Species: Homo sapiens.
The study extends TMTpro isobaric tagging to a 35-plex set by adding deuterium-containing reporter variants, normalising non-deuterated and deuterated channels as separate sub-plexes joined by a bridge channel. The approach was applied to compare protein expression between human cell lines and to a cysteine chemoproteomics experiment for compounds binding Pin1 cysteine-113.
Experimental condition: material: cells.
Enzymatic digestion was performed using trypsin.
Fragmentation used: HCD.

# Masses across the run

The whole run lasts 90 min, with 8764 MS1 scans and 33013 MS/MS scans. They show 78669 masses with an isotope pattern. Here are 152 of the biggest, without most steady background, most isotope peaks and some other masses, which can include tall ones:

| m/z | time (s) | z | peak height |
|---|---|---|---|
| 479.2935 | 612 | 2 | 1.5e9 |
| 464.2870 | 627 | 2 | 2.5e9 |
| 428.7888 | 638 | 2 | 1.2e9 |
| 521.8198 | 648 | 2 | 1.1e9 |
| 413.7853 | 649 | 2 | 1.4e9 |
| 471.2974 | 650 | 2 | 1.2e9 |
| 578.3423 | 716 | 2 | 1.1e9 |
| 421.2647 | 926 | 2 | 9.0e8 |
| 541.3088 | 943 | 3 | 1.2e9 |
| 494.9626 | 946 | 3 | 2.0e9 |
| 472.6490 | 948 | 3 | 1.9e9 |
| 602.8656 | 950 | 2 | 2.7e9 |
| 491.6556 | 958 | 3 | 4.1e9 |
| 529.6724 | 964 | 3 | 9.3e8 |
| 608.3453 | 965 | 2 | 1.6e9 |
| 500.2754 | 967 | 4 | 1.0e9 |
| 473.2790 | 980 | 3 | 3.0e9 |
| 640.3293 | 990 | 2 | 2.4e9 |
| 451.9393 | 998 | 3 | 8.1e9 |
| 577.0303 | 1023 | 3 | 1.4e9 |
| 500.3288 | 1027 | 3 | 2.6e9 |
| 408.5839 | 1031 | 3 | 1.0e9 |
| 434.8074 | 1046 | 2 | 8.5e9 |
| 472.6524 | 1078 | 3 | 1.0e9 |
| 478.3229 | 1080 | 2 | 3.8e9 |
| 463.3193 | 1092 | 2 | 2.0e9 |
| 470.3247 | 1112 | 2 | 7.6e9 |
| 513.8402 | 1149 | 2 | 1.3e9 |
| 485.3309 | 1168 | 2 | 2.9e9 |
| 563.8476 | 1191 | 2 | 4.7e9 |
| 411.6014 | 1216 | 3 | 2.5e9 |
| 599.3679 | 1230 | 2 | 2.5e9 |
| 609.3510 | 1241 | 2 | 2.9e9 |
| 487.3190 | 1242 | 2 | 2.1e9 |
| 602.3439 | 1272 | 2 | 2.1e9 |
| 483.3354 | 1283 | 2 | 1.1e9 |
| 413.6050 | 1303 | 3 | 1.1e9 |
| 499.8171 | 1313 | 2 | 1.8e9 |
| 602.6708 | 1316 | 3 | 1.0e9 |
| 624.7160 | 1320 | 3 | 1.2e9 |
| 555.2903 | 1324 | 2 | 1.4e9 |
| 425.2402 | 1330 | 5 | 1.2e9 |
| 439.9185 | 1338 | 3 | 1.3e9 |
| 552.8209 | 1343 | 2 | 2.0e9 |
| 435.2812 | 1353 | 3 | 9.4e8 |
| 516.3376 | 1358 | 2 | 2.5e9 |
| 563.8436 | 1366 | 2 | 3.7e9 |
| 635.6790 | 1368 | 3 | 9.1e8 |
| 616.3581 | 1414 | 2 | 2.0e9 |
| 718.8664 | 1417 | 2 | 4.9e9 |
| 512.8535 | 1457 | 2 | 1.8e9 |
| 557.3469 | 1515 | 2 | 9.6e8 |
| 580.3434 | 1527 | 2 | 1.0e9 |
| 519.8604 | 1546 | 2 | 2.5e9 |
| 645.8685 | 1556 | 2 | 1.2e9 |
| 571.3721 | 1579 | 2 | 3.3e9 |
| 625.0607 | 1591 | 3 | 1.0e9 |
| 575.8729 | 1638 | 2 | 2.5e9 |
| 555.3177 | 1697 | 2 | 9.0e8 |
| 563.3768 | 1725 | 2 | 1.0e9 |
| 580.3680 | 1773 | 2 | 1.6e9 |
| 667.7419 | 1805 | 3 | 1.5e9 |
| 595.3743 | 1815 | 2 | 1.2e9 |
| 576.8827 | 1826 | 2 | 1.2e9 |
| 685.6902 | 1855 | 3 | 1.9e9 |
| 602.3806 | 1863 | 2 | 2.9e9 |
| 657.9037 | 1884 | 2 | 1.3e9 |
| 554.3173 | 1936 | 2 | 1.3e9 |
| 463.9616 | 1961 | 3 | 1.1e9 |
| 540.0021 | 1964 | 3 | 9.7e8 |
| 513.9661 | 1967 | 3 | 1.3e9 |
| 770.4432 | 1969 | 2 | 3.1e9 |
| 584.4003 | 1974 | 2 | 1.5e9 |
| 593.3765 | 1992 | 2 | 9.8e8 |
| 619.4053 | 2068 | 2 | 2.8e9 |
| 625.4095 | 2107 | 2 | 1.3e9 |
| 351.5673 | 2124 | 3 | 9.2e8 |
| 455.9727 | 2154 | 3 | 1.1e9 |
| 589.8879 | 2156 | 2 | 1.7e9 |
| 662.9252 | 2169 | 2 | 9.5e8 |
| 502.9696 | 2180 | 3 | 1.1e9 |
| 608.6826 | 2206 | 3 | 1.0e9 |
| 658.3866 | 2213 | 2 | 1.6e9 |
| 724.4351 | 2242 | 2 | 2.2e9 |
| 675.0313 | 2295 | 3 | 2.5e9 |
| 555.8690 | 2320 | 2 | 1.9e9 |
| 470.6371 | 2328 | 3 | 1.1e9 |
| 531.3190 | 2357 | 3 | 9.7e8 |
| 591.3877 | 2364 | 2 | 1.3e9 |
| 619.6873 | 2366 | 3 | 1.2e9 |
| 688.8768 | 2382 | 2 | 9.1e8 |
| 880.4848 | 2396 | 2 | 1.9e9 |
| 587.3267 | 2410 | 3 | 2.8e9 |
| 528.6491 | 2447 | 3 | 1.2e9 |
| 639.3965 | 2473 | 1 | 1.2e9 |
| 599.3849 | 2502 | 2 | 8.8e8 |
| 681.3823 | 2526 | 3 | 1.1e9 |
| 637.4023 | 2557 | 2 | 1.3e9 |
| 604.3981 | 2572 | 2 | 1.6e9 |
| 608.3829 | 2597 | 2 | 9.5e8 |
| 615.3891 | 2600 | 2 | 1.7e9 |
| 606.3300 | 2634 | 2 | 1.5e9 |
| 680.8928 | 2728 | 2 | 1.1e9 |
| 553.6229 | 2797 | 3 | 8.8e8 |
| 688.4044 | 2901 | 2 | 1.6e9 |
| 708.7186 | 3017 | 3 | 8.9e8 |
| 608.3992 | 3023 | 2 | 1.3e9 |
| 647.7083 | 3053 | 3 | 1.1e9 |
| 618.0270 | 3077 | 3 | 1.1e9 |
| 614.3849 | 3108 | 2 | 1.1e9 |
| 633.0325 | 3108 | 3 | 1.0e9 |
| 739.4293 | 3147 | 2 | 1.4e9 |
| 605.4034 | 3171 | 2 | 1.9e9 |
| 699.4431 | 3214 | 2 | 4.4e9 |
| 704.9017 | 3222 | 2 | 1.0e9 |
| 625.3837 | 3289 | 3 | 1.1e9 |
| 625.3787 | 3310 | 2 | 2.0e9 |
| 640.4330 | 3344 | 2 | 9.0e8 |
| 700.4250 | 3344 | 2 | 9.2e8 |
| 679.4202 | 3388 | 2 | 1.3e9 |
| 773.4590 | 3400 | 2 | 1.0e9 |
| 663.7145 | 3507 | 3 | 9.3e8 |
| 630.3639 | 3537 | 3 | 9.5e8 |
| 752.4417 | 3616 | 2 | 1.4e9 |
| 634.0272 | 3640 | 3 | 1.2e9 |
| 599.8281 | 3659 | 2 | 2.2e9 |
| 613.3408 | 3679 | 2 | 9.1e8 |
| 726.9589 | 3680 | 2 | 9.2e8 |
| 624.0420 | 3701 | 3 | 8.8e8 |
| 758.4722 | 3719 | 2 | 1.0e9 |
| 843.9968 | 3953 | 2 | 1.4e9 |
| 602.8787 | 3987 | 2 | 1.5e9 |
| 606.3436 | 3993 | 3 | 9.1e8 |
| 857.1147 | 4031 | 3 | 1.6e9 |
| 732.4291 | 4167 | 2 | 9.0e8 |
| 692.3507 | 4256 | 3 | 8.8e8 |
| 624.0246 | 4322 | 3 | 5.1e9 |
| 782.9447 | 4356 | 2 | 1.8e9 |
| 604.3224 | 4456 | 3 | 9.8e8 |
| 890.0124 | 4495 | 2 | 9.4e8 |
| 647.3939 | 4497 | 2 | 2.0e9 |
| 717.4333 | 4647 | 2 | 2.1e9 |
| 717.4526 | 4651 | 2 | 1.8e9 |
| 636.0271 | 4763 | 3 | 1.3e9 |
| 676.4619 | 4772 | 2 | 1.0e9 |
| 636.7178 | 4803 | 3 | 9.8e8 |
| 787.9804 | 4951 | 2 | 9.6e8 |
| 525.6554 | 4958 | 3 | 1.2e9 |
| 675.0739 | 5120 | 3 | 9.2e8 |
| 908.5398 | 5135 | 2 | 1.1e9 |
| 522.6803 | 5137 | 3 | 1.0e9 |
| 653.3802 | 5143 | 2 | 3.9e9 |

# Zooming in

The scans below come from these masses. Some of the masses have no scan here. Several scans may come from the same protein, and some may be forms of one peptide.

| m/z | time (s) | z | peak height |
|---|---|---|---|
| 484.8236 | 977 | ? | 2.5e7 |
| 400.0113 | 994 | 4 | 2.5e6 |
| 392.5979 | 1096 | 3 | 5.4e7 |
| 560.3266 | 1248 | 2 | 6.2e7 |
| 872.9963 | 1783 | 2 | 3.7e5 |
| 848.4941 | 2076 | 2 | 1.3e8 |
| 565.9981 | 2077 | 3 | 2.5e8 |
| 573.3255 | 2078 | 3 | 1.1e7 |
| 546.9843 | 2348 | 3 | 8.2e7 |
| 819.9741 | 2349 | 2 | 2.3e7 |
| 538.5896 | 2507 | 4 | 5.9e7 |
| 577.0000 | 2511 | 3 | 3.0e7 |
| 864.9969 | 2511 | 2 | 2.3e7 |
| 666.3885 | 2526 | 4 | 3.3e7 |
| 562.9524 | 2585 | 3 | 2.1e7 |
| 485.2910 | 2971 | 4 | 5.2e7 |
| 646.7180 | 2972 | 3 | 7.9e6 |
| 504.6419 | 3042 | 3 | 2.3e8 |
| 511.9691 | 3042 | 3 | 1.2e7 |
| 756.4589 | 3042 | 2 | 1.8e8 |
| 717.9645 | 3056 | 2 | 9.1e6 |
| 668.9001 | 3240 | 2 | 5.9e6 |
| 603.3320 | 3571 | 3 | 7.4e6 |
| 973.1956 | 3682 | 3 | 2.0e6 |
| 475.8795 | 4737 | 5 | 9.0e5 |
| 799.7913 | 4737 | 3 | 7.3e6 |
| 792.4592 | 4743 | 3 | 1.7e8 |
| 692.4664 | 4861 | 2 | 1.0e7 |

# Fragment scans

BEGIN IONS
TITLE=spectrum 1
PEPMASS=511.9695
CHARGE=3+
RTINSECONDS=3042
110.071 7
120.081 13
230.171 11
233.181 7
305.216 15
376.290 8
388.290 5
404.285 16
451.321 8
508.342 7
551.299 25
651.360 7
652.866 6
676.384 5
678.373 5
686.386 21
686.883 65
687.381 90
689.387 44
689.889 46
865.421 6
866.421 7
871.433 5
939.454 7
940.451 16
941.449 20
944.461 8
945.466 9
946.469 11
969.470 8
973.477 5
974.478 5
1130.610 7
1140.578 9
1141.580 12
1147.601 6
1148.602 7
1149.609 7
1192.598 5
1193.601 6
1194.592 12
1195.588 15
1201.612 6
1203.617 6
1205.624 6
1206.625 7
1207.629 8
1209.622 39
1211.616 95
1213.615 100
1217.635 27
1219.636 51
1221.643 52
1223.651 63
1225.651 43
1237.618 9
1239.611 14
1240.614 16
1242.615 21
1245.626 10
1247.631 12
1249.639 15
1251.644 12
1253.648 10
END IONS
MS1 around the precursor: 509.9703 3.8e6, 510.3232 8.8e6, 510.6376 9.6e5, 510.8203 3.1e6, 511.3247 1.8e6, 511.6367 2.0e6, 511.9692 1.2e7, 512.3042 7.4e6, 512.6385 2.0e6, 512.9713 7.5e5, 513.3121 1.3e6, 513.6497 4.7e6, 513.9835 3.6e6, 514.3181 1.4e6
Peak assignments: none made
Possible sequences: none found

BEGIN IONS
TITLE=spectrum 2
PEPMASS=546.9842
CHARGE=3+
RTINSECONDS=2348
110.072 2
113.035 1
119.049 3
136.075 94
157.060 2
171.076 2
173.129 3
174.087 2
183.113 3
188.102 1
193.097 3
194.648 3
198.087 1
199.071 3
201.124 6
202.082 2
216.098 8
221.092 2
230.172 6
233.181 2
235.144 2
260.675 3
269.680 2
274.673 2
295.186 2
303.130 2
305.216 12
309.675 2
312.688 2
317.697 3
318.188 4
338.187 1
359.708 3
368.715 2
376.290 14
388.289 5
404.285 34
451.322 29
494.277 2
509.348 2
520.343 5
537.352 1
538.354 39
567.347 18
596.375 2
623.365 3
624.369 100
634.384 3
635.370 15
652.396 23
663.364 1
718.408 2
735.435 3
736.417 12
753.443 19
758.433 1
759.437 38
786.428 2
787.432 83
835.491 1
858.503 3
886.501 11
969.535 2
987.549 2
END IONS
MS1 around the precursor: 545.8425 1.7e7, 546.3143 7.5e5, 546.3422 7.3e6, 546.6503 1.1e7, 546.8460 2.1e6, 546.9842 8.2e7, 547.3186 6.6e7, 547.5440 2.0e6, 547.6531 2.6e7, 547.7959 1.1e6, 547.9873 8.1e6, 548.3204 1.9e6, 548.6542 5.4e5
Peak assignments:
| m/z | ion |
|---|---|
| 624.369 | b3 |
| 136.075 | imm(Y) |
| 787.432 | b4 |
| 538.354 | y2 |
| 759.437 | a4 |
| 404.285 | b1 |
| 451.322 | y1 |
| 652.396 | y3 |
| 753.443 | y4 |
| 567.347 | b2 |
| 635.370 | y3-17 |
| 376.290 | a1 |
| 736.417 | y4-17 |
| 305.216 | tag ion |
| 886.501 | b5 |
| 216.098 | int(TN) |
| 201.124 | int(VT) |
| 520.343 | y2-18 |
| 318.188 | y3-17^2+ |
| 193.097 | int(YG-28) |
| 735.435 | y4-18 |
| 317.697 | y3-18^2+ |
| 858.503 | a5 |
| 173.129 | int(VT-28) |
| 634.384 | y3-18 |
| 260.675 | y2-18^2+ |
| 183.113 | int(VT-18) |
| 202.082 | int(NS) |
| 969.535 | b6-18 |
| 174.087 | int(NS-28) |
| 596.375 | a3 |
| 303.130 | int(TNS) |
| 221.092 | int(YG) |
| 987.549 | b6 |
| 368.715 | y4-17^2+ |
| 269.680 | y2^2+ |
| 835.491 | y5-17 |
| 188.102 | int(TN-28) |
| 198.087 | int(TN-18) |
Possible sequences:
- (tmtpro)-VYGYVTNSK(tmtpro) (99%)
From: Trafficking protein particle complex subunit 2-like protein (TRAPPC2L, Q9UL33)

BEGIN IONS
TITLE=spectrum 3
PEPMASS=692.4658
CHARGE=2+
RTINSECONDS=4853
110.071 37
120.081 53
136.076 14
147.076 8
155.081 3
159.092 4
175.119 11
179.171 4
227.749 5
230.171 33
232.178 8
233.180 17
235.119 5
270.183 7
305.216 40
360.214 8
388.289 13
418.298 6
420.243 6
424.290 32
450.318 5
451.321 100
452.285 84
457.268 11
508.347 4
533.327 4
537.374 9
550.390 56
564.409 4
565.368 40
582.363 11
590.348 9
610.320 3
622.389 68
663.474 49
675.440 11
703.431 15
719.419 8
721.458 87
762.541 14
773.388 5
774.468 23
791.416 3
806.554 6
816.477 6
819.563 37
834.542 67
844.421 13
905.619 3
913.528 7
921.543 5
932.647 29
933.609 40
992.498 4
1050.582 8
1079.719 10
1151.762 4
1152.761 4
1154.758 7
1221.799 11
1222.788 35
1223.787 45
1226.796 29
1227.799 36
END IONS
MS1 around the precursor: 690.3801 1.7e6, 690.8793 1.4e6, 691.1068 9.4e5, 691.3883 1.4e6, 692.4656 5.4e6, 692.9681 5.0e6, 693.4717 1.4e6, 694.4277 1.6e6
Peak assignments:
| m/z | ion |
|---|---|
| 451.321 | y1 |
| 721.458 | b4 |
| 452.285 | b1 |
| 622.389 | b3 |
| 834.542 | b5 |
| 550.390 | y2 |
| 120.081 | imm(F) |
| 663.474 | y3 |
| 933.609 | b6 |
| 305.216 | tag ion |
| 565.368 | b2 |
| 819.563 | y5 |
| 424.290 | a1 |
| 932.647 | y6 |
| 762.541 | y4 |
| 537.374 | a2 |
| 270.183 | int(LGV) |
| 905.619 | a6 |
Possible sequences:
- (tmtpro)-FLGVIVK(tmtpro) (99%)
From: Zinc finger protein 280C (ZNF280C, Q8ND82)
Likely interfering peptide: (tmtpro)-DLGLAFEIPPHMK(tmtpro)/3 at m/z 692.73, with b2 533.327, y2 582.363, b3 590.348, b4 703.431, y3 719.419, b5 774.468, y4 816.477, y5 913.528, b6 921.543, b7 1050.582

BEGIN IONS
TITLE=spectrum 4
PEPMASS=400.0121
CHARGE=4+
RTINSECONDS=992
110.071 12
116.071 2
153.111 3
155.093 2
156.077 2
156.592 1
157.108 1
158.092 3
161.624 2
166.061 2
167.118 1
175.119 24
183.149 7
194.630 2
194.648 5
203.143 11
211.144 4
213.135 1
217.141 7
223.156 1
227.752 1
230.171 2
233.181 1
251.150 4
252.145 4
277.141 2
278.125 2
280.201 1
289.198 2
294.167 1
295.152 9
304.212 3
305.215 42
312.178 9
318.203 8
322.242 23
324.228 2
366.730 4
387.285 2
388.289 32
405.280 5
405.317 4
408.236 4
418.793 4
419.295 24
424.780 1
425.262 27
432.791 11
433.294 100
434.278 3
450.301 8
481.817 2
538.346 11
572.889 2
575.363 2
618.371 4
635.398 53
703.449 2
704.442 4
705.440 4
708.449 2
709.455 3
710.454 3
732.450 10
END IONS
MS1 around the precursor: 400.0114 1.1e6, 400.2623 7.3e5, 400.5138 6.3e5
Peak assignments:
| m/z | ion |
|---|---|
| 433.294 | b2^2+ |
| 635.398 | y5 |
| 305.215 | tag ion |
| 425.262 | y3 |
| 175.119 | y1 |
| 110.071 | imm(H) |
| 538.346 | y4 |
| 732.450 | y6 |
| 312.178 | y2 |
| 295.152 | y2-17 |
| 318.203 | y5^2+ |
| 183.149 | int(PI-28) |
| 405.280 | a1 |
| 408.236 | y3-17 |
| 618.371 | y5-17 |
| 366.730 | y6^2+ |
| 211.144 | int(PI) |
| 251.150 | int(IH) |
| 158.092 | y1-17 |
| 481.817 | b3^2+ |
| 703.449 | b7-17^2+ |
| 324.228 | int(PII) |
| 424.780 | b2-17^2+ |
| 156.592 | y2^2+ |
| 157.108 | y1-18 |
| 213.135 | y3^2+ |
| 294.167 | y2-18 |
| 223.156 | int(IH-28) |
Possible sequences:
- (tmtpro)-QK(tmtpro)PPIIHR (99%)
From: Cyclin-G-associated kinase (GAK, O14976)

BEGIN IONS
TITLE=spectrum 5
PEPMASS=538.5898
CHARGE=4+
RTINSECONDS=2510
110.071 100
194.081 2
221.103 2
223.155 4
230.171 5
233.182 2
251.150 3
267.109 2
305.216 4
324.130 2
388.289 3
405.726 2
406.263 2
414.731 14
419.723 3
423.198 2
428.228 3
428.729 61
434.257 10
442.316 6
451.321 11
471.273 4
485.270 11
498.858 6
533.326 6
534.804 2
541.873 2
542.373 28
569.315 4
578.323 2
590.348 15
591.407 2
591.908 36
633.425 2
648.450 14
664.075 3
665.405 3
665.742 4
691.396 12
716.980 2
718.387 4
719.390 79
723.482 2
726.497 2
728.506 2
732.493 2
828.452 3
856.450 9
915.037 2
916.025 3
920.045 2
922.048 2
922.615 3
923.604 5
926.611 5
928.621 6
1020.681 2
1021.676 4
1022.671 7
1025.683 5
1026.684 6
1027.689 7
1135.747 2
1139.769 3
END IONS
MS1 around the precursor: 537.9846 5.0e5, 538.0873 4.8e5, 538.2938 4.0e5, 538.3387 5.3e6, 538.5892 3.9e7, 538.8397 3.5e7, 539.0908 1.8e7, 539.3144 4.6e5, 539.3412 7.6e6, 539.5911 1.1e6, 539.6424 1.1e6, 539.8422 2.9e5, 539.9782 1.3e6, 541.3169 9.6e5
Peak assignments:
| m/z | ion |
|---|---|
| 110.071 | imm(H) |
| 719.390 | b4 |
| 428.729 | b5^2+ |
| 591.908 | y5^2+ |
| 542.373 | y4^2+ |
| 590.348 | b3 |
| 648.450 | y6^2+ |
| 691.396 | a4 |
| 485.270 | b6^2+ |
| 451.321 | y1 |
| 434.257 | b1 |
| 856.450 | b5 |
| 498.858 | y3^2+ |
| 442.316 | y2^2+ |
| 533.326 | b2 |
| 569.315 | b8-18^2+ |
| 223.155 | int(HL-28) |
| 305.216 | tag ion |
| 251.150 | int(HL) |
| 419.723 | b5-18^2+ |
| 828.452 | a5 |
| 534.804 | b7^2+ |
| 578.323 | b8^2+ |
| 716.980 | y7^2+ |
| 633.425 | int(SIK(tmtpro)) |
| 732.493 | int(VSIK(tmtpro)) |
| 267.109 | int(EH) |
| 406.263 | a1 |
| 324.130 | int(GEH) |
| 423.198 | int(VGEH) |
Possible sequences:
- (tmtpro)-EVGEHLVSIK(tmtpro)K(tmtpro) (99%)
From: Filamin-B (FLNB, O75369)

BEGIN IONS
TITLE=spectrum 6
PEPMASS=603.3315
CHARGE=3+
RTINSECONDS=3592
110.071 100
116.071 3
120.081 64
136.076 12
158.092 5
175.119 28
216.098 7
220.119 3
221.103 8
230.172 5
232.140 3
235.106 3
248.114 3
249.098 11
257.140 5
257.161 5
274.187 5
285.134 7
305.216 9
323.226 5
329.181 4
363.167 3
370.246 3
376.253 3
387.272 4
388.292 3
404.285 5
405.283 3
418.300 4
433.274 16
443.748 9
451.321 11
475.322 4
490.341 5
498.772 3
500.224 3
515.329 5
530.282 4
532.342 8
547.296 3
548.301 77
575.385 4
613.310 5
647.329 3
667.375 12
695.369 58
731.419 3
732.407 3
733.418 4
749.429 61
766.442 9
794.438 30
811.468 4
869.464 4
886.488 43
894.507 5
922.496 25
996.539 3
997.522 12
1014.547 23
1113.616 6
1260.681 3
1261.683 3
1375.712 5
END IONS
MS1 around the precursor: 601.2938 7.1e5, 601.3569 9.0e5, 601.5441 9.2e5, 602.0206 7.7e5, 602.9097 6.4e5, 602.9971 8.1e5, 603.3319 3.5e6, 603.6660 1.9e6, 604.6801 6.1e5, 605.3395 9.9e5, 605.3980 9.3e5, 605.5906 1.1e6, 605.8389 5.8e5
Peak assignments:
| m/z | ion |
|---|---|
| 110.071 | imm(H) |
| 548.301 | b2 |
| 120.081 | imm(F) |
| 749.429 | y6 |
| 695.369 | b3 |
| 886.488 | y7 |
| 794.438 | b4 |
| 175.119 | y1 |
| 922.496 | b5 |
| 1014.547 | y8 |
| 433.274 | b1 |
| 667.375 | a3 |
| 997.522 | y8-17 |
| 766.442 | a4 |
| 305.216 | tag ion |
| 443.748 | y7^2+ |
| 285.134 | int(HF) |
| 216.098 | int(SQ) |
| 1113.616 | y9 |
| 257.140 | int(HF-28) |
| 1375.712 | y11 |
| 158.092 | y1-17 |
| 894.507 | a5 |
| 257.161 | y2-17 |
| 274.187 | y2 |
| 515.329 | y4 |
| 869.464 | y7-17 |
| 387.272 | y3 |
| 530.282 | b6^2+ |
| 329.181 | int(SQI) |
| 731.419 | y6-18 |
| 498.772 | y8-18^2+ |
| 732.407 | y6-17 |
| 647.329 | b8^2+ |
| 235.106 | int(FS) |
| 363.167 | int(FSQ) |
| 370.246 | y3-17 |
| 405.283 | a1 |
| 1261.683 | y10 M+1 |
| 1260.681 | y10 |
| 996.539 | y8-18 |
| 500.224 | int(QHFS) |
Possible sequences:
- (tmtpro)-QDFVQHFSQIVR (99%)
From: Farnesyl pyrophosphate synthase (FDPS, P14324)

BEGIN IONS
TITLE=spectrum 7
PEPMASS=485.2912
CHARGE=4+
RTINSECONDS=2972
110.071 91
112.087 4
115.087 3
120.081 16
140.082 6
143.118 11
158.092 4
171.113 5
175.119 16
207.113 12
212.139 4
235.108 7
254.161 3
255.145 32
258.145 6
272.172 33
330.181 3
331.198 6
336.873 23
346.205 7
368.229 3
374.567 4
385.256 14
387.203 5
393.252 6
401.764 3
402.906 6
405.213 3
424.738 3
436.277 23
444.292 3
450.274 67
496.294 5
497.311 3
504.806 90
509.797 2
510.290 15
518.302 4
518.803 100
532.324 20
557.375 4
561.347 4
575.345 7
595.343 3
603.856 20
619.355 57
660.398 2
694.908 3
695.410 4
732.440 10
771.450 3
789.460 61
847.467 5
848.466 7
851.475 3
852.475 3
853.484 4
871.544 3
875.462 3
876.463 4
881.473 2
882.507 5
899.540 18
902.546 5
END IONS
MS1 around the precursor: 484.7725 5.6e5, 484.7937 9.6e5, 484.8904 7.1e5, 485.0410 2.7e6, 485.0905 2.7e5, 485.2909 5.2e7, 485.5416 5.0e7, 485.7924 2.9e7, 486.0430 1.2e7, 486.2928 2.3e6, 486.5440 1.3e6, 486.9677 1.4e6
Peak assignments:
| m/z | ion |
|---|---|
| 518.803 | b6^2+ |
| 110.071 | imm(H) |
| 450.274 | b5^2+ |
| 789.460 | y7 |
| 619.355 | y5 |
| 272.172 | y2 |
| 255.145 | y2-17 |
| 532.324 | y4 |
| 603.856 | b8^2+ |
| 899.540 | b5 |
| 175.119 | y1 |
| 120.081 | imm(F) |
| 510.290 | b6-17^2+ |
| 385.256 | y3 |
| 207.113 | int(SF-28) |
| 143.118 | int(IG-28) |
| 732.440 | y6 |
| 235.108 | int(SF) |
| 346.205 | b6^3+ |
| 575.345 | b7^2+ |
| 393.252 | b4^2+ |
| 402.906 | b8^3+ |
| 258.145 | int(GIS) |
| 902.546 | y8 |
| 171.113 | int(IG) |
| 557.375 | b2-17 |
| 158.092 | y1-17 |
| 112.087 | imm(R-17) |
| 695.410 | b10-18^2+ M+1 |
| 595.343 | b8-17^2+ |
| 871.544 | a5 |
| 694.908 | b10-18^2+ |
| 368.229 | y3-17 |
| 771.450 | y7-18 |
| 254.161 | y2-18 |
| 405.213 | int(GISF) |
| 509.797 | b6-18^2+ |
| 660.398 | b9^2+ |
Possible sequences:
- (tmtpro)-RLPNNHIGISFIPR (99%)
From: Filamin-B (FLNB, O75369)

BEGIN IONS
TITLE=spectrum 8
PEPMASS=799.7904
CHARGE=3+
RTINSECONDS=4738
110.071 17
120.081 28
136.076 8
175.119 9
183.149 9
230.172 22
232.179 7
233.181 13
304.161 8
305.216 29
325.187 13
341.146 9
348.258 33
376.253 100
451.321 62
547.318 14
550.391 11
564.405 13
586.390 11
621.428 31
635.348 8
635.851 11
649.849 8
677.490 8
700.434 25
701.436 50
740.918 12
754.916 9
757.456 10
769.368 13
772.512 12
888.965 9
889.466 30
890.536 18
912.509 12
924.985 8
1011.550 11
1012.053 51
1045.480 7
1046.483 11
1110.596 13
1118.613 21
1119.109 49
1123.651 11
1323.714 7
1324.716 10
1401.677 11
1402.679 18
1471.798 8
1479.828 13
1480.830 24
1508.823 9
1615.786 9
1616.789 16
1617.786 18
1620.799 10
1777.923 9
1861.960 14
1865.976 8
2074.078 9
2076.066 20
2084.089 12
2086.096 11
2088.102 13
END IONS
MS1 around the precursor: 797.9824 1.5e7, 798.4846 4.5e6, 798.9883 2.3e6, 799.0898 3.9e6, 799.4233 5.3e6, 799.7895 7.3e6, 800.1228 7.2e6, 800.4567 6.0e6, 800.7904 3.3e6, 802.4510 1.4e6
Peak assignments:
| m/z | ion |
|---|---|
| 376.253 | b1 |
| 451.321 | y1 |
| 348.258 | a1 |
| 621.428 | y3 |
| 305.216 | tag ion |
| 120.081 | imm(F) |
| 700.434 | b4 |
| 325.187 | int(PLN) |
| 912.509 | y6 |
| 586.390 | b3 |
| 550.391 | y2 |
| 1011.550 | y16^2+ |
| 1324.716 | y10 M+1 |
| 1323.714 | y10 |
Possible sequences:
- (tmtpro)-APLNVQFNSPLPGDAVK(tmtpro) with a sodium ion in place of a proton (+21.982 Da); the site is not settled (90%)
From: Filamin-B (FLNB, O75369)

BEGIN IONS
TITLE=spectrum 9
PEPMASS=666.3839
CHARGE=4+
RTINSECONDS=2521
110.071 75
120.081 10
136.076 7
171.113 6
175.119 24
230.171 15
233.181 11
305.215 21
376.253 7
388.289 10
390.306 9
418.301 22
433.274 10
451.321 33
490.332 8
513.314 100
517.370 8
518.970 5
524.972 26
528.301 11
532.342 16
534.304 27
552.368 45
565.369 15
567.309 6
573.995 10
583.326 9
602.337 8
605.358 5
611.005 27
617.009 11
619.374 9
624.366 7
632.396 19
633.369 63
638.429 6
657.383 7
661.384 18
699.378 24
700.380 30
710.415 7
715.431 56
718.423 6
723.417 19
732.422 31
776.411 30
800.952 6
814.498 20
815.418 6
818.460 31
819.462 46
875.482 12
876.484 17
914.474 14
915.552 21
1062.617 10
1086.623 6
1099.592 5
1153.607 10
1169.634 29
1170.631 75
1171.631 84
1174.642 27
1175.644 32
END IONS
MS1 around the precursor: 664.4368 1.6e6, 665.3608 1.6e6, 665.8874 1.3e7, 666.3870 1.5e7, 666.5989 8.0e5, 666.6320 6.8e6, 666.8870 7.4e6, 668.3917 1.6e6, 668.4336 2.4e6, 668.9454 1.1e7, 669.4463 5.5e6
Peak assignments:
| m/z | ion |
|---|---|
| 110.071 | imm(H) |
| 633.369 | b7^2+ |
| 715.431 | y3 |
| 552.368 | y2 |
| 451.321 | y1 |
| 732.422 | b9^2+ |
| 776.411 | b5 |
| 534.304 | b10^3+ |
| 915.552 | y5 |
| 305.215 | tag ion |
| 814.498 | y4 |
| 723.417 | b9-18^2+ |
| 661.384 | b4 |
| 532.342 | b3 |
| 617.009 | b12^3+ |
| 1062.617 | y6 |
| 120.081 | imm(F) |
| 433.274 | b2 |
| 583.326 | b11^3+ |
| 490.332 | int(GK(tmtpro)) |
| 376.253 | b1 |
| 136.076 | imm(Y) |
| 624.366 | b7-18^2+ |
| 800.952 | b10^2+ |
| 815.418 | b6-18 |
| 605.358 | int(N(deam)GK(tmtpro)) |
Possible sequences:
- (tmtpro)-AGVEN(deam)GK(tmtpro)PTHFTVYTK(tmtpro) (99%)
From: Filamin-B (FLNB, O75369)

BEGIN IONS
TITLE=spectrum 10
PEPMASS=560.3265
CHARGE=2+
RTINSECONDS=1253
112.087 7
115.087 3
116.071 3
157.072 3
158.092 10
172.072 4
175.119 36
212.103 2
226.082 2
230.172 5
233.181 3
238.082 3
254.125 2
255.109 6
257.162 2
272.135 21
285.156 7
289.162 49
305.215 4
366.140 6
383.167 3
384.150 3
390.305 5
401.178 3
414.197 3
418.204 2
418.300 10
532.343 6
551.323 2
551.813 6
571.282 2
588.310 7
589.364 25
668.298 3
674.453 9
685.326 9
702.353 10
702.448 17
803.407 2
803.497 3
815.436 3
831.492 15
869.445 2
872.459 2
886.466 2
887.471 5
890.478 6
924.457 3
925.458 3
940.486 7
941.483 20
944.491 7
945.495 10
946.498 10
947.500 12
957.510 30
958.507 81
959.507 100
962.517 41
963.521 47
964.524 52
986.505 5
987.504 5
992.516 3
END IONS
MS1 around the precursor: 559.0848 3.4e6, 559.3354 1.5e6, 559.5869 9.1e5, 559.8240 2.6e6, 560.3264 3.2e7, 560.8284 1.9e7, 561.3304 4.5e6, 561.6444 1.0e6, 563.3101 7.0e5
Peak assignments:
| m/z | ion |
|---|---|
| 289.162 | y2 |
| 175.119 | y1 |
| 589.364 | b3 |
| 272.135 | y2-17 |
| 702.448 | b4 |
| 831.492 | b5 |
| 702.353 | y6 |
| 158.092 | y1-17 |
| 418.300 | b1 |
| 685.326 | y6-17 |
| 674.453 | a4 |
| 112.087 | imm(R-17) |
| 588.310 | y5 |
| 285.156 | int(NGL) |
| 532.343 | b2 |
| 551.813 | precursor-17^2+ |
| 390.305 | a1 |
| 305.215 | tag ion |
| 414.197 | int(NGLE) |
| 401.178 | y3-17 |
| 803.497 | a5 |
| 551.323 | precursor-18^2+ |
| 418.204 | y3 |
| 571.282 | y5-17 |
Possible sequences:
- (tmtpro)-LNGLENR (99%)
From: Filamin-B (FLNB, O75369)

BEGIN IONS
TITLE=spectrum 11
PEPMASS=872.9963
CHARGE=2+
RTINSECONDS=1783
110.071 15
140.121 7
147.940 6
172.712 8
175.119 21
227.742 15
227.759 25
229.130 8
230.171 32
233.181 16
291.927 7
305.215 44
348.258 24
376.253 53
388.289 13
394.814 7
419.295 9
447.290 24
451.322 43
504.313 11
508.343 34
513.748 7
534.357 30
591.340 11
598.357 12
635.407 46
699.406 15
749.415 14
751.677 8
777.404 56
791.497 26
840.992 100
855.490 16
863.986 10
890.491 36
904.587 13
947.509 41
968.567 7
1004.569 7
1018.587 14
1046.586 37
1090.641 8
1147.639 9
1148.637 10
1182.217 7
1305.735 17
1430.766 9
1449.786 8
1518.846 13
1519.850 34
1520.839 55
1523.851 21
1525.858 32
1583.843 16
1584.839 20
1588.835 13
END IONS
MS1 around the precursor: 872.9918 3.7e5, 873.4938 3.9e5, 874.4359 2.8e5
Peak assignments:
| m/z | ion |
|---|---|
| 840.992 | precursor-64^2+ |
| 777.404 | b6 |
| 376.253 | b1 |
| 635.407 | y3-64 |
| 305.215 | tag ion |
| 451.322 | y1 |
| 947.509 | b8 |
| 1046.586 | b9 |
| 890.491 | b7 |
| 534.357 | y2-64 |
| 791.497 | y5-64 |
| 348.258 | a1 |
| 447.290 | b2 |
| 1305.735 | y11-64 |
| 855.490 | y5 |
| 699.406 | y3 |
| 1018.587 | a9 |
| 749.415 | a6 |
| 904.587 | y6-64 |
| 598.357 | y2 |
| 591.340 | b4 |
| 504.313 | b3 |
| 1148.637 | b10 M+1 |
| 863.986 | precursor-18^2+ |
| 1147.639 | b10 |
| 419.295 | a2 |
| 1090.641 | y8-64 |
| 968.567 | y6 |
Possible sequences:
- (tmtpro)-AAGSGELGVTM(ox)K(tmtpro) (99%)
From: Filamin-B (FLNB, O75369)

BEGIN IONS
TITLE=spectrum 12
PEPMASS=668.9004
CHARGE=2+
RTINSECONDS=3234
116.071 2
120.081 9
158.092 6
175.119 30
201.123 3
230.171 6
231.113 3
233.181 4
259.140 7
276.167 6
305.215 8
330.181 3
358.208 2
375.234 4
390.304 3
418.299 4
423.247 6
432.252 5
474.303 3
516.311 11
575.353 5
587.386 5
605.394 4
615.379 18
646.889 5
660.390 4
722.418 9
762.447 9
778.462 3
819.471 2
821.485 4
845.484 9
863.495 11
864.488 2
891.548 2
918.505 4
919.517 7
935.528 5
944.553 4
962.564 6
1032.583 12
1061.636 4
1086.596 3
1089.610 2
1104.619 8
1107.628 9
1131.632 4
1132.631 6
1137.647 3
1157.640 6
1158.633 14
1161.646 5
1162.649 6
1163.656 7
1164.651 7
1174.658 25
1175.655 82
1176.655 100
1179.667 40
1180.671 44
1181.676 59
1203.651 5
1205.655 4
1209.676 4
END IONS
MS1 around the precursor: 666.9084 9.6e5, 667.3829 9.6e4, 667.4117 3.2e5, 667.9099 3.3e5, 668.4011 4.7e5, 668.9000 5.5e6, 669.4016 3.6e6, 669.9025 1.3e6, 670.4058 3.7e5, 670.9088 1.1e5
Peak assignments:
| m/z | ion |
|---|---|
| 175.119 | y1 |
| 615.379 | b3 |
| 863.495 | b5 |
| 516.311 | b2 |
| 120.081 | imm(F) |
| 845.484 | b5-18 |
| 722.418 | y6 |
| 762.447 | b4 |
| 305.215 | tag ion |
| 259.140 | y2-17 |
| 962.564 | b6 |
| 276.167 | y2 |
| 158.092 | y1-17 |
| 575.353 | y5 |
| 935.528 | y8 |
| 587.386 | a3 |
| 821.485 | y7 |
| 944.553 | b6-18 |
| 918.505 | y8-17 |
| 660.390 | precursor-17^2+ |
| 375.234 | y3 |
| 1061.636 | b7 |
| 474.303 | y4 |
| 358.208 | y3-17 |
Possible sequences:
- (tmtpro)-PNVFTVVTR (99%)
From: Filamin-B (FLNB, O75369)

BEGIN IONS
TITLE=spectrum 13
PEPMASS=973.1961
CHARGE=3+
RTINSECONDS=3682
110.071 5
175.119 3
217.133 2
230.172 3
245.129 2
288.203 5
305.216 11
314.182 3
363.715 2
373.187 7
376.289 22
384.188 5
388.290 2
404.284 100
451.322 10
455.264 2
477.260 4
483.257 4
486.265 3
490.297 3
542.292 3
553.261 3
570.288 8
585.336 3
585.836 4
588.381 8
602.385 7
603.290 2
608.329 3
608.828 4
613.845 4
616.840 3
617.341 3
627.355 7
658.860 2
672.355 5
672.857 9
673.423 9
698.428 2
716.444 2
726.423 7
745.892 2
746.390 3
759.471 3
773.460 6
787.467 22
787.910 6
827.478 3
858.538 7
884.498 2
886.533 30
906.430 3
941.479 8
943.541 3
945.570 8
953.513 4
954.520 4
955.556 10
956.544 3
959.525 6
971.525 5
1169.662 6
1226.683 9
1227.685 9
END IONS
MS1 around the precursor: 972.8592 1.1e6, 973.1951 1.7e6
Peak assignments:
| m/z | ion |
|---|---|
| 305.216 | tag ion |
| 451.322 | y1 |
| 1227.685 | y10 M+1 |
| 672.857 | b10^2+ M+1 |
| 1226.683 | y10 |
| 588.381 | y2 |
| 627.355 | b3 |
| 726.423 | b4 |
| 373.187 | int(PFQ) |
| 773.460 | y5 |
| 787.910 | b12-17^2+ |
| 959.525 | y7 |
| 1169.662 | y9 |
| 971.525 | b7 |
| 672.355 | b10^2+ |
| 110.071 | imm(H) |
| 477.260 | b7-18^2+ |
| 585.836 | y9^2+ M+1 |
| 613.845 | y10^2+ |
| 954.520 | b7-18 M+1 |
| 953.513 | b7-18 |
| 608.828 | b9^2+ M+1 |
| 486.265 | b7^2+ |
| 827.478 | b5 |
| 490.297 | b2 |
| 314.182 | b3^2+ |
| 585.336 | y9^2+ |
| 746.390 | b11^2+ M+1 |
| 608.329 | b9^2+ |
| 698.428 | y4-18 |
| 884.498 | b6 |
| 363.715 | b4^2+ |
| 716.444 | y4 |
| 745.892 | b11^2+ |
Possible sequences:
- (tmtpro)-GQHVTGSPFQFTVGPLGEGGAHK(tmtpro) with an M+1 precursor (99%)
From: Filamin-B (FLNB, O75369)

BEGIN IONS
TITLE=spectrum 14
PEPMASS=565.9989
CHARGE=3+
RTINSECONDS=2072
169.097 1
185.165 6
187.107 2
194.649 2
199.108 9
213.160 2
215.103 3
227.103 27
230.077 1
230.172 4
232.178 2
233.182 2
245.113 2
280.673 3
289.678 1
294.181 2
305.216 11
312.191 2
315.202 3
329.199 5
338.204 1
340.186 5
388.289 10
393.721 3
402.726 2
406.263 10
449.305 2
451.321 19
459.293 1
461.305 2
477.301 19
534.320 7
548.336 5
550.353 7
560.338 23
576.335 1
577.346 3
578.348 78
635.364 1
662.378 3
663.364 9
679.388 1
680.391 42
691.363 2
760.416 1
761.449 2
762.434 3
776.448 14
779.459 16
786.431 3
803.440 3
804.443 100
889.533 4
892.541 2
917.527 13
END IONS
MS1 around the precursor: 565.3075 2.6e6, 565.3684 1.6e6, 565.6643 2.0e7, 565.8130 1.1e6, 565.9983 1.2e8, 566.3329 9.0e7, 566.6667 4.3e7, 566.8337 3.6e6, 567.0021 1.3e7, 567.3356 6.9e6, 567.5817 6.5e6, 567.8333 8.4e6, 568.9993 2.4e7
Peak assignments:
| m/z | ion |
|---|---|
| 804.443 | b5 |
| 578.348 | b3 |
| 680.391 | y3 |
| 227.103 | int(PE) |
| 560.338 | b3-18 |
| 451.321 | y1 |
| 477.301 | b2 |
| 779.459 | y4 |
| 776.448 | a5 |
| 917.527 | b6 |
| 305.216 | tag ion |
| 406.263 | b1 |
| 199.108 | int(TP) |
| 663.364 | y3-17 |
| 550.353 | a3 |
| 185.165 | int(IV-28) |
| 340.186 | int(PEI) |
| 548.336 | y2-17 |
| 889.533 | a6 |
| 762.434 | y4-17 |
| 215.103 | int(VD) |
| 662.378 | y3-18 |
| 786.431 | b5-18 |
| 187.107 | int(VD-28) |
| 892.541 | y5 |
| 761.449 | y4-18 |
| 213.160 | int(IV) |
| 449.305 | a2 |
| 459.293 | b2-18 |
| 230.077 | int(DN) |
Possible sequences:
- (tmtpro)-TATPEIVDNK(tmtpro) (99%)
From: Filamin-B (FLNB, O75369)

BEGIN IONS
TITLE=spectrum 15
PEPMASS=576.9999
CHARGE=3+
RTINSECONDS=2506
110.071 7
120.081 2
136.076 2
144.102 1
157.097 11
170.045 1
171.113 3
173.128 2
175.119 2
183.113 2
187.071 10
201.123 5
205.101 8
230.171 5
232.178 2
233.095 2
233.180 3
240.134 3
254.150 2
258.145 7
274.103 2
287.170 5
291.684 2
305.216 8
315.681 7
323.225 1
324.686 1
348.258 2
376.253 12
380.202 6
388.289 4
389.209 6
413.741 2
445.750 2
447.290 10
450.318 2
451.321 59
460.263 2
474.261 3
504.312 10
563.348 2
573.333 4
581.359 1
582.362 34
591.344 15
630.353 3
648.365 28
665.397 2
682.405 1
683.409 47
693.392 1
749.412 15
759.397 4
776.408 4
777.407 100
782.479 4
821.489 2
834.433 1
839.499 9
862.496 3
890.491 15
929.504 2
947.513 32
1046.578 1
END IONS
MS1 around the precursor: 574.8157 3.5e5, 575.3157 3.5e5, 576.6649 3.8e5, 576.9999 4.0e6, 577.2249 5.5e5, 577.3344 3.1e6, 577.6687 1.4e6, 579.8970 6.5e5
Compared with scan 11, this peptide measures about 16.00 Da lighter. The peaks in common include scan 11's b2, b3, b4, b6, b7, b8, b9 and y1. Moved by the same mass: that scan's y2 to 582.362, y3 to 683.409, y5 to 839.499.
Peak assignments:
| m/z | ion |
|---|---|
| 777.407 | b6 |
| 451.321 | y1 |
| 683.409 | y3 |
| 582.362 | y2 |
| 947.513 | b8 |
| 648.365 | b5 |
| 591.344 | b4 |
| 890.491 | b7 |
| 749.412 | a6 |
| 376.253 | b1 |
| 157.097 | int(GV) |
| 187.071 | int(GE) |
| 504.312 | b3 |
| 447.290 | b2 |
| 839.499 | y5 |
| 205.101 | int(TM-28) |
| 305.216 | tag ion |
| 258.145 | int(GVT) |
| 201.123 | int(VT) |
| 573.333 | b4-18 |
| 782.479 | y4 |
| 759.397 | b6-18 |
| 240.134 | int(GVT-18) |
| 630.353 | b5-18 |
| 862.496 | a7 |
| 171.113 | int(LG) |
| 173.128 | int(VT-28) |
| 665.397 | y3-18 |
| 348.258 | a1 |
| 291.684 | y2^2+ |
| 929.504 | b8-18 |
| 274.103 | int(SGE) |
| 563.348 | a4 |
| 233.095 | int(TM) |
| 821.489 | y5-18 |
| 183.113 | int(VT-18) |
| 1046.578 | b9 |
Possible sequences:
- (tmtpro)-AAGSGELGVTMK(tmtpro) (99%)
From: Filamin-B (FLNB, O75369)

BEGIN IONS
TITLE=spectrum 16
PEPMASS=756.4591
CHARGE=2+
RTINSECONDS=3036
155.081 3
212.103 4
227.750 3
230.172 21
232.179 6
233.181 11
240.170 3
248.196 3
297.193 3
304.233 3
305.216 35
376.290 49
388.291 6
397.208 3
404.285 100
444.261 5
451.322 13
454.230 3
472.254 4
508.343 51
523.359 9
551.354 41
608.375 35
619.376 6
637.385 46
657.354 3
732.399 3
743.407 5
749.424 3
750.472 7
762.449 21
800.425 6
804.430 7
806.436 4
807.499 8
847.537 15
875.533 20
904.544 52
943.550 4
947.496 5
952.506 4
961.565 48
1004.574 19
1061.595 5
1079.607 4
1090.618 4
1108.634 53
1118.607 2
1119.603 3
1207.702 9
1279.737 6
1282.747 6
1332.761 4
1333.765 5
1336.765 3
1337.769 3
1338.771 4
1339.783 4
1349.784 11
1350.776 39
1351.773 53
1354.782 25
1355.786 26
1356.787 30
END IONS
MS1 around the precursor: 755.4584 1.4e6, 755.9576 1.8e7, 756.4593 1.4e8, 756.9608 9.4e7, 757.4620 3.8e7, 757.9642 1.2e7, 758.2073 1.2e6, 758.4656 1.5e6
Peak assignments:
| m/z | ion |
|---|---|
| 404.285 | b1 |
| 1108.634 | y8 |
| 904.544 | y6 |
| 508.343 | y2 |
| 376.290 | a1 |
| 961.565 | y7 |
| 637.385 | y3 |
| 551.354 | b2 |
| 608.375 | b3 |
| 305.216 | tag ion |
| 762.449 | b5 |
| 875.533 | b6 |
| 1004.574 | b7 |
| 847.537 | a6 |
| 451.322 | y1 |
| 523.359 | a2 |
| 750.472 | y4 |
| 619.376 | y3-18 |
| 444.261 | y6-17^2+ |
| 1061.595 | b8 |
| 943.550 | y7-18 |
| 1090.618 | y8-18 |
| 212.103 | int(GPG) |
| 155.081 | int(GP) |
| 397.208 | int(PGIE) |
| 454.230 | int(PGIEG) |
Possible sequences:
- (tmtpro)-VFGPGIEGK(tmtpro) (99%)
From: Filamin-B (FLNB, O75369)

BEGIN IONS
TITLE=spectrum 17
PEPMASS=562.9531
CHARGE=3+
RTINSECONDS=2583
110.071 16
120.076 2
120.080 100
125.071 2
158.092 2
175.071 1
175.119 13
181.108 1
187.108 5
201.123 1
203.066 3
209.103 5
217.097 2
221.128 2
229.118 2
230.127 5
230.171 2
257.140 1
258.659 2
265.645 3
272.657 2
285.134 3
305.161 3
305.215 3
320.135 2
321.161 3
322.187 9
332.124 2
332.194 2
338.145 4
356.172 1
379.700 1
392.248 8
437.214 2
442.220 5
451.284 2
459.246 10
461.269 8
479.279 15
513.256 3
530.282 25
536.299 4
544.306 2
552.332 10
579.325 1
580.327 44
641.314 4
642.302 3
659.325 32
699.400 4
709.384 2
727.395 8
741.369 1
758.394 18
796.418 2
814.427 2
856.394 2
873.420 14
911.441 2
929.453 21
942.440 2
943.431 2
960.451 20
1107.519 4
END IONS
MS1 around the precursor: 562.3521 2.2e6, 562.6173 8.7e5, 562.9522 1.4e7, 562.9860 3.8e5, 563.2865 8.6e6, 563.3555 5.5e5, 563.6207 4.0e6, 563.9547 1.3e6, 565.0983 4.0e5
Peak assignments:
| m/z | ion |
|---|---|
| 120.080 | imm(F) |
| 580.327 | b3 |
| 659.325 | y5 |
| 530.282 | y4 |
| 929.453 | b6 |
| 960.451 | y8 |
| 758.394 | y6 |
| 110.071 | imm(H) |
| 479.279 | b2 |
| 873.420 | y7 |
| 175.119 | y1 |
| 459.246 | y3 |
| 552.332 | a3 |
| 322.187 | y2 |
| 727.395 | b4 |
| 392.248 | b1 |
| 461.269 | b2-18 |
| 442.220 | y3-17 |
| 209.103 | int(AH) |
| 230.127 | y3^2+ |
| 641.314 | y5-18 |
| 699.400 | a4 |
| 338.145 | int(EAH) |
| 1107.519 | y9 |
| 642.302 | y5-17 |
| 321.161 | y5-18^2+ |
| 305.215 | tag ion |
| 305.161 | y2-17 |
| 285.134 | int(HF) |
| 513.256 | y4-17 |
| 203.066 | int(SD) |
| 265.645 | y4^2+ |
| 814.427 | b5 |
| 943.431 | y8-17 |
| 320.135 | int(EAH-18) |
| 942.440 | y8-18 |
| 796.418 | b5-18 |
| 451.284 | a2 |
| 856.394 | y7-17 |
| 709.384 | b4-18 |
| 911.441 | b6-18 |
| 229.118 | int(VE) |
| 437.214 | y7^2+ |
| 158.092 | y1-17 |
| 181.108 | int(AH-28) |
| 741.369 | y6-17 |
| 175.071 | int(SD-28) |
| 201.123 | int(VE-28) |
| 379.700 | y6^2+ |
| 257.140 | int(HF-28) |
| 356.172 | int(AHF) |
Possible sequences:
- (tmtpro)-SSTFSDVEAHFR (99%)
From: Zinc finger protein 280C (ZNF280C, Q8ND82)

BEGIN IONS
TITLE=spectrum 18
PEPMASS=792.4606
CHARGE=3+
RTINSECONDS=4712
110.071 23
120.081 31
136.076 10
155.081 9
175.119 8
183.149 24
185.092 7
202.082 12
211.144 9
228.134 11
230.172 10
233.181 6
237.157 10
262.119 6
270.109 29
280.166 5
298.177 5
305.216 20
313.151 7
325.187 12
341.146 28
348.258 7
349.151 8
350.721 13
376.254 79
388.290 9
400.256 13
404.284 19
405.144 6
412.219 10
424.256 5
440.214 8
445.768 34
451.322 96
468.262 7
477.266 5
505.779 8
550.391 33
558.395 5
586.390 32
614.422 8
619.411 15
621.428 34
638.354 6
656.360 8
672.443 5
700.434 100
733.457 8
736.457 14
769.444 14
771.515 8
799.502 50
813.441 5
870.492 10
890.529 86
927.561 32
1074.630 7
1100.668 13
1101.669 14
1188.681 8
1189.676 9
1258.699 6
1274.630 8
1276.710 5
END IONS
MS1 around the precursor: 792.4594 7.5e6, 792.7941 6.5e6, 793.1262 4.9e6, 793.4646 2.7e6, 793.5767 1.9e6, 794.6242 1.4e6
Against scan 8, this peptide measures about 21.99 Da lighter. The peaks in common include that scan's b1, b3, b4, y1, y2 and y3. Shifted by that mass: scan 8's y6 to 890.529.
Peak assignments:
| m/z | ion |
|---|---|
| 700.434 | b4 |
| 451.322 | y1 |
| 890.529 | y6 |
| 376.254 | b1 |
| 799.502 | b5 |
| 445.768 | y6^2+ |
| 621.428 | y3 |
| 550.391 | y2 |
| 927.561 | b6 |
| 586.390 | b3 |
| 120.081 | imm(F) |
| 270.109 | int(PGD) |
| 341.146 | int(PGDA) |
| 183.149 | int(PL-28) |
| 305.216 | tag ion |
| 736.457 | y4 |
| 1101.669 | y8 M+1 |
| 1100.668 | y8 |
| 325.187 | int(PLN) |
| 202.082 | int(NS) |
| 228.134 | int(LN) |
| 412.219 | int(NSPL) |
| 211.144 | int(PL) |
| 155.081 | int(PG) |
| 1189.676 | b8 M+1 |
| 440.214 | int(PGDAV) |
| 349.151 | int(FNS) |
| 1188.681 | b8 |
| 1074.630 | b7 |
| 348.258 | a1 |
| 185.092 | int(SP) |
| 262.119 | int(FN) |
| 672.443 | a4 |
| 558.395 | a3 |
| 424.256 | int(PLNV) |
| 280.166 | int(SPL-18) |
| 298.177 | int(SPL) |
Possible sequences:
- (tmtpro)-APLNVQFNSPLPGDAVK(tmtpro) (99%)
From: Filamin-B (FLNB, O75369)

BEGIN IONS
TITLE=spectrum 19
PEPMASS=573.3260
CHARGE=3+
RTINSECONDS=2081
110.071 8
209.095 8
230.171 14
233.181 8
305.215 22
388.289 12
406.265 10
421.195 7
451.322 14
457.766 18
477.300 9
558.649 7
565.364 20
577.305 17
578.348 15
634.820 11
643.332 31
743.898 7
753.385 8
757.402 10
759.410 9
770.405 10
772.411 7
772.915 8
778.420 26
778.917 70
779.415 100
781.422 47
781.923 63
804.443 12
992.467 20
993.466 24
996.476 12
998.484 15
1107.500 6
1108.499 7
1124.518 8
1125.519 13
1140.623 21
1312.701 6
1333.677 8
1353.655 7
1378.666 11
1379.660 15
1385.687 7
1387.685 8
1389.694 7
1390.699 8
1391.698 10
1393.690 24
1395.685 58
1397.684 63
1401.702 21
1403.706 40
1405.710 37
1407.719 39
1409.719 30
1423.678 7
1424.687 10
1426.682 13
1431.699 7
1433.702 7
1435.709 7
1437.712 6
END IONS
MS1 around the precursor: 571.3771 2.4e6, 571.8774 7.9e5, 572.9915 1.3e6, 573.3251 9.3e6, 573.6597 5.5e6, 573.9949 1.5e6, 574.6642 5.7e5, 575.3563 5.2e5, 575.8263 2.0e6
Peak assignments:
| m/z | ion |
|---|---|
| 305.215 | tag ion |
| 1140.623 | y7 |
| 565.364 | y2 |
| 457.766 | y5^2+ |
| 578.348 | b3 |
| 451.322 | y1 |
| 804.443 | b5 |
| 406.265 | b1 |
| 477.300 | b2 |
| 1312.701 | y9 |
Possible sequences:
- (tmtpro)-TATPEIVDNK(tmtpro), carrying a sodium ion in place of a proton (+21.982 Da) at an undetermined site (40%)
- something unlisted (60%)
From: Filamin-B (FLNB, O75369), if the peptide is right

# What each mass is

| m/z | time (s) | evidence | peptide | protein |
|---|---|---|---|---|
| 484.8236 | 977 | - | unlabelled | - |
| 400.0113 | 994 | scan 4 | (tmtpro)-QK(tmtpro)PPIIHR | GAK |
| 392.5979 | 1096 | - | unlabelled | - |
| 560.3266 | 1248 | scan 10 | (tmtpro)-LNGLENR | FLNB |
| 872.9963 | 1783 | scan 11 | (tmtpro)-AAGSGELGVTM(ox)K(tmtpro) | FLNB |
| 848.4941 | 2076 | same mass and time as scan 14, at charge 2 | (tmtpro)-TATPEIVDNK(tmtpro) | FLNB |
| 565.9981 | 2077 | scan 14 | (tmtpro)-TATPEIVDNK(tmtpro) | FLNB |
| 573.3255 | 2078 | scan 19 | (tmtpro)-TATPEIVDNK(tmtpro) plus a sodium ion in place of a proton (+21.982 Da), site not determined (only a guess) | FLNB, if the peptide is right |
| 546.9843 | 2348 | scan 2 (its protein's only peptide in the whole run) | (tmtpro)-VYGYVTNSK(tmtpro) | TRAPPC2L (rests on one peptide) |
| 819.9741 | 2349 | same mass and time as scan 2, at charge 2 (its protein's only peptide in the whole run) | (tmtpro)-VYGYVTNSK(tmtpro) | TRAPPC2L (rests on one peptide) |
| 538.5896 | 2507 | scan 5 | (tmtpro)-EVGEHLVSIK(tmtpro)K(tmtpro) | FLNB |
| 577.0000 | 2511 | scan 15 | (tmtpro)-AAGSGELGVTMK(tmtpro) | FLNB |
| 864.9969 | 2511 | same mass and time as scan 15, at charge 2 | (tmtpro)-AAGSGELGVTMK(tmtpro) | FLNB |
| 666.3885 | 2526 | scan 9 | (tmtpro)-AGVEN(deam)GK(tmtpro)PTHFTVYTK(tmtpro) | FLNB |
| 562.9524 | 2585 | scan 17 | (tmtpro)-SSTFSDVEAHFR | ZNF280C |
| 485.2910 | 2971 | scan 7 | (tmtpro)-RLPNNHIGISFIPR | FLNB |
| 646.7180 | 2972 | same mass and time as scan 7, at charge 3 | (tmtpro)-RLPNNHIGISFIPR | FLNB |
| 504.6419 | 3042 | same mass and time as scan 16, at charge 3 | (tmtpro)-VFGPGIEGK(tmtpro) | FLNB |
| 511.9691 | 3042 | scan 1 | unlabelled | - |
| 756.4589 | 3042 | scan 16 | (tmtpro)-VFGPGIEGK(tmtpro) | FLNB |
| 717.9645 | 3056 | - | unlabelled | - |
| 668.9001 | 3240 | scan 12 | (tmtpro)-PNVFTVVTR | FLNB |
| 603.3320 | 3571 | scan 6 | (tmtpro)-QDFVQHFSQIVR | FDPS |
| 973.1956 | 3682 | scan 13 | (tmtpro)-GQHVTGSPFQFTVGPLGEGGAHK(tmtpro) with an M+1 precursor | FLNB |
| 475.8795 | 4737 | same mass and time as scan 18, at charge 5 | (tmtpro)-APLNVQFNSPLPGDAVK(tmtpro) | FLNB |
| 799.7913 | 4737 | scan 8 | (tmtpro)-APLNVQFNSPLPGDAVK(tmtpro), carrying a sodium ion in place of a proton (+21.982 Da) at an undetermined site | FLNB |
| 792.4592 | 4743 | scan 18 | (tmtpro)-APLNVQFNSPLPGDAVK(tmtpro) | FLNB |
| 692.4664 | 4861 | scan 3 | (tmtpro)-FLGVIVK(tmtpro) | ZNF280C |

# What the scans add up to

- Scans 3 and 17: 2 peptides of Zinc finger protein 280C (ZNF280C, Q8ND82). These scans cover residues 267-273 and 422-433 of its 737 residues.
- Scans 5, 7, 8, 9, 10, 11, 12, 13, 14, 15, 16 and 18: 10 peptides of Filamin-B (FLNB, O75369). These scans cover residues 481-492, 858-873, 878-894, 949-955, 1233-1241, 1346-1354, 1771-1780, 1956-1980 and 2173-2195 of its 2602 residues. Scan 19 may belong here too.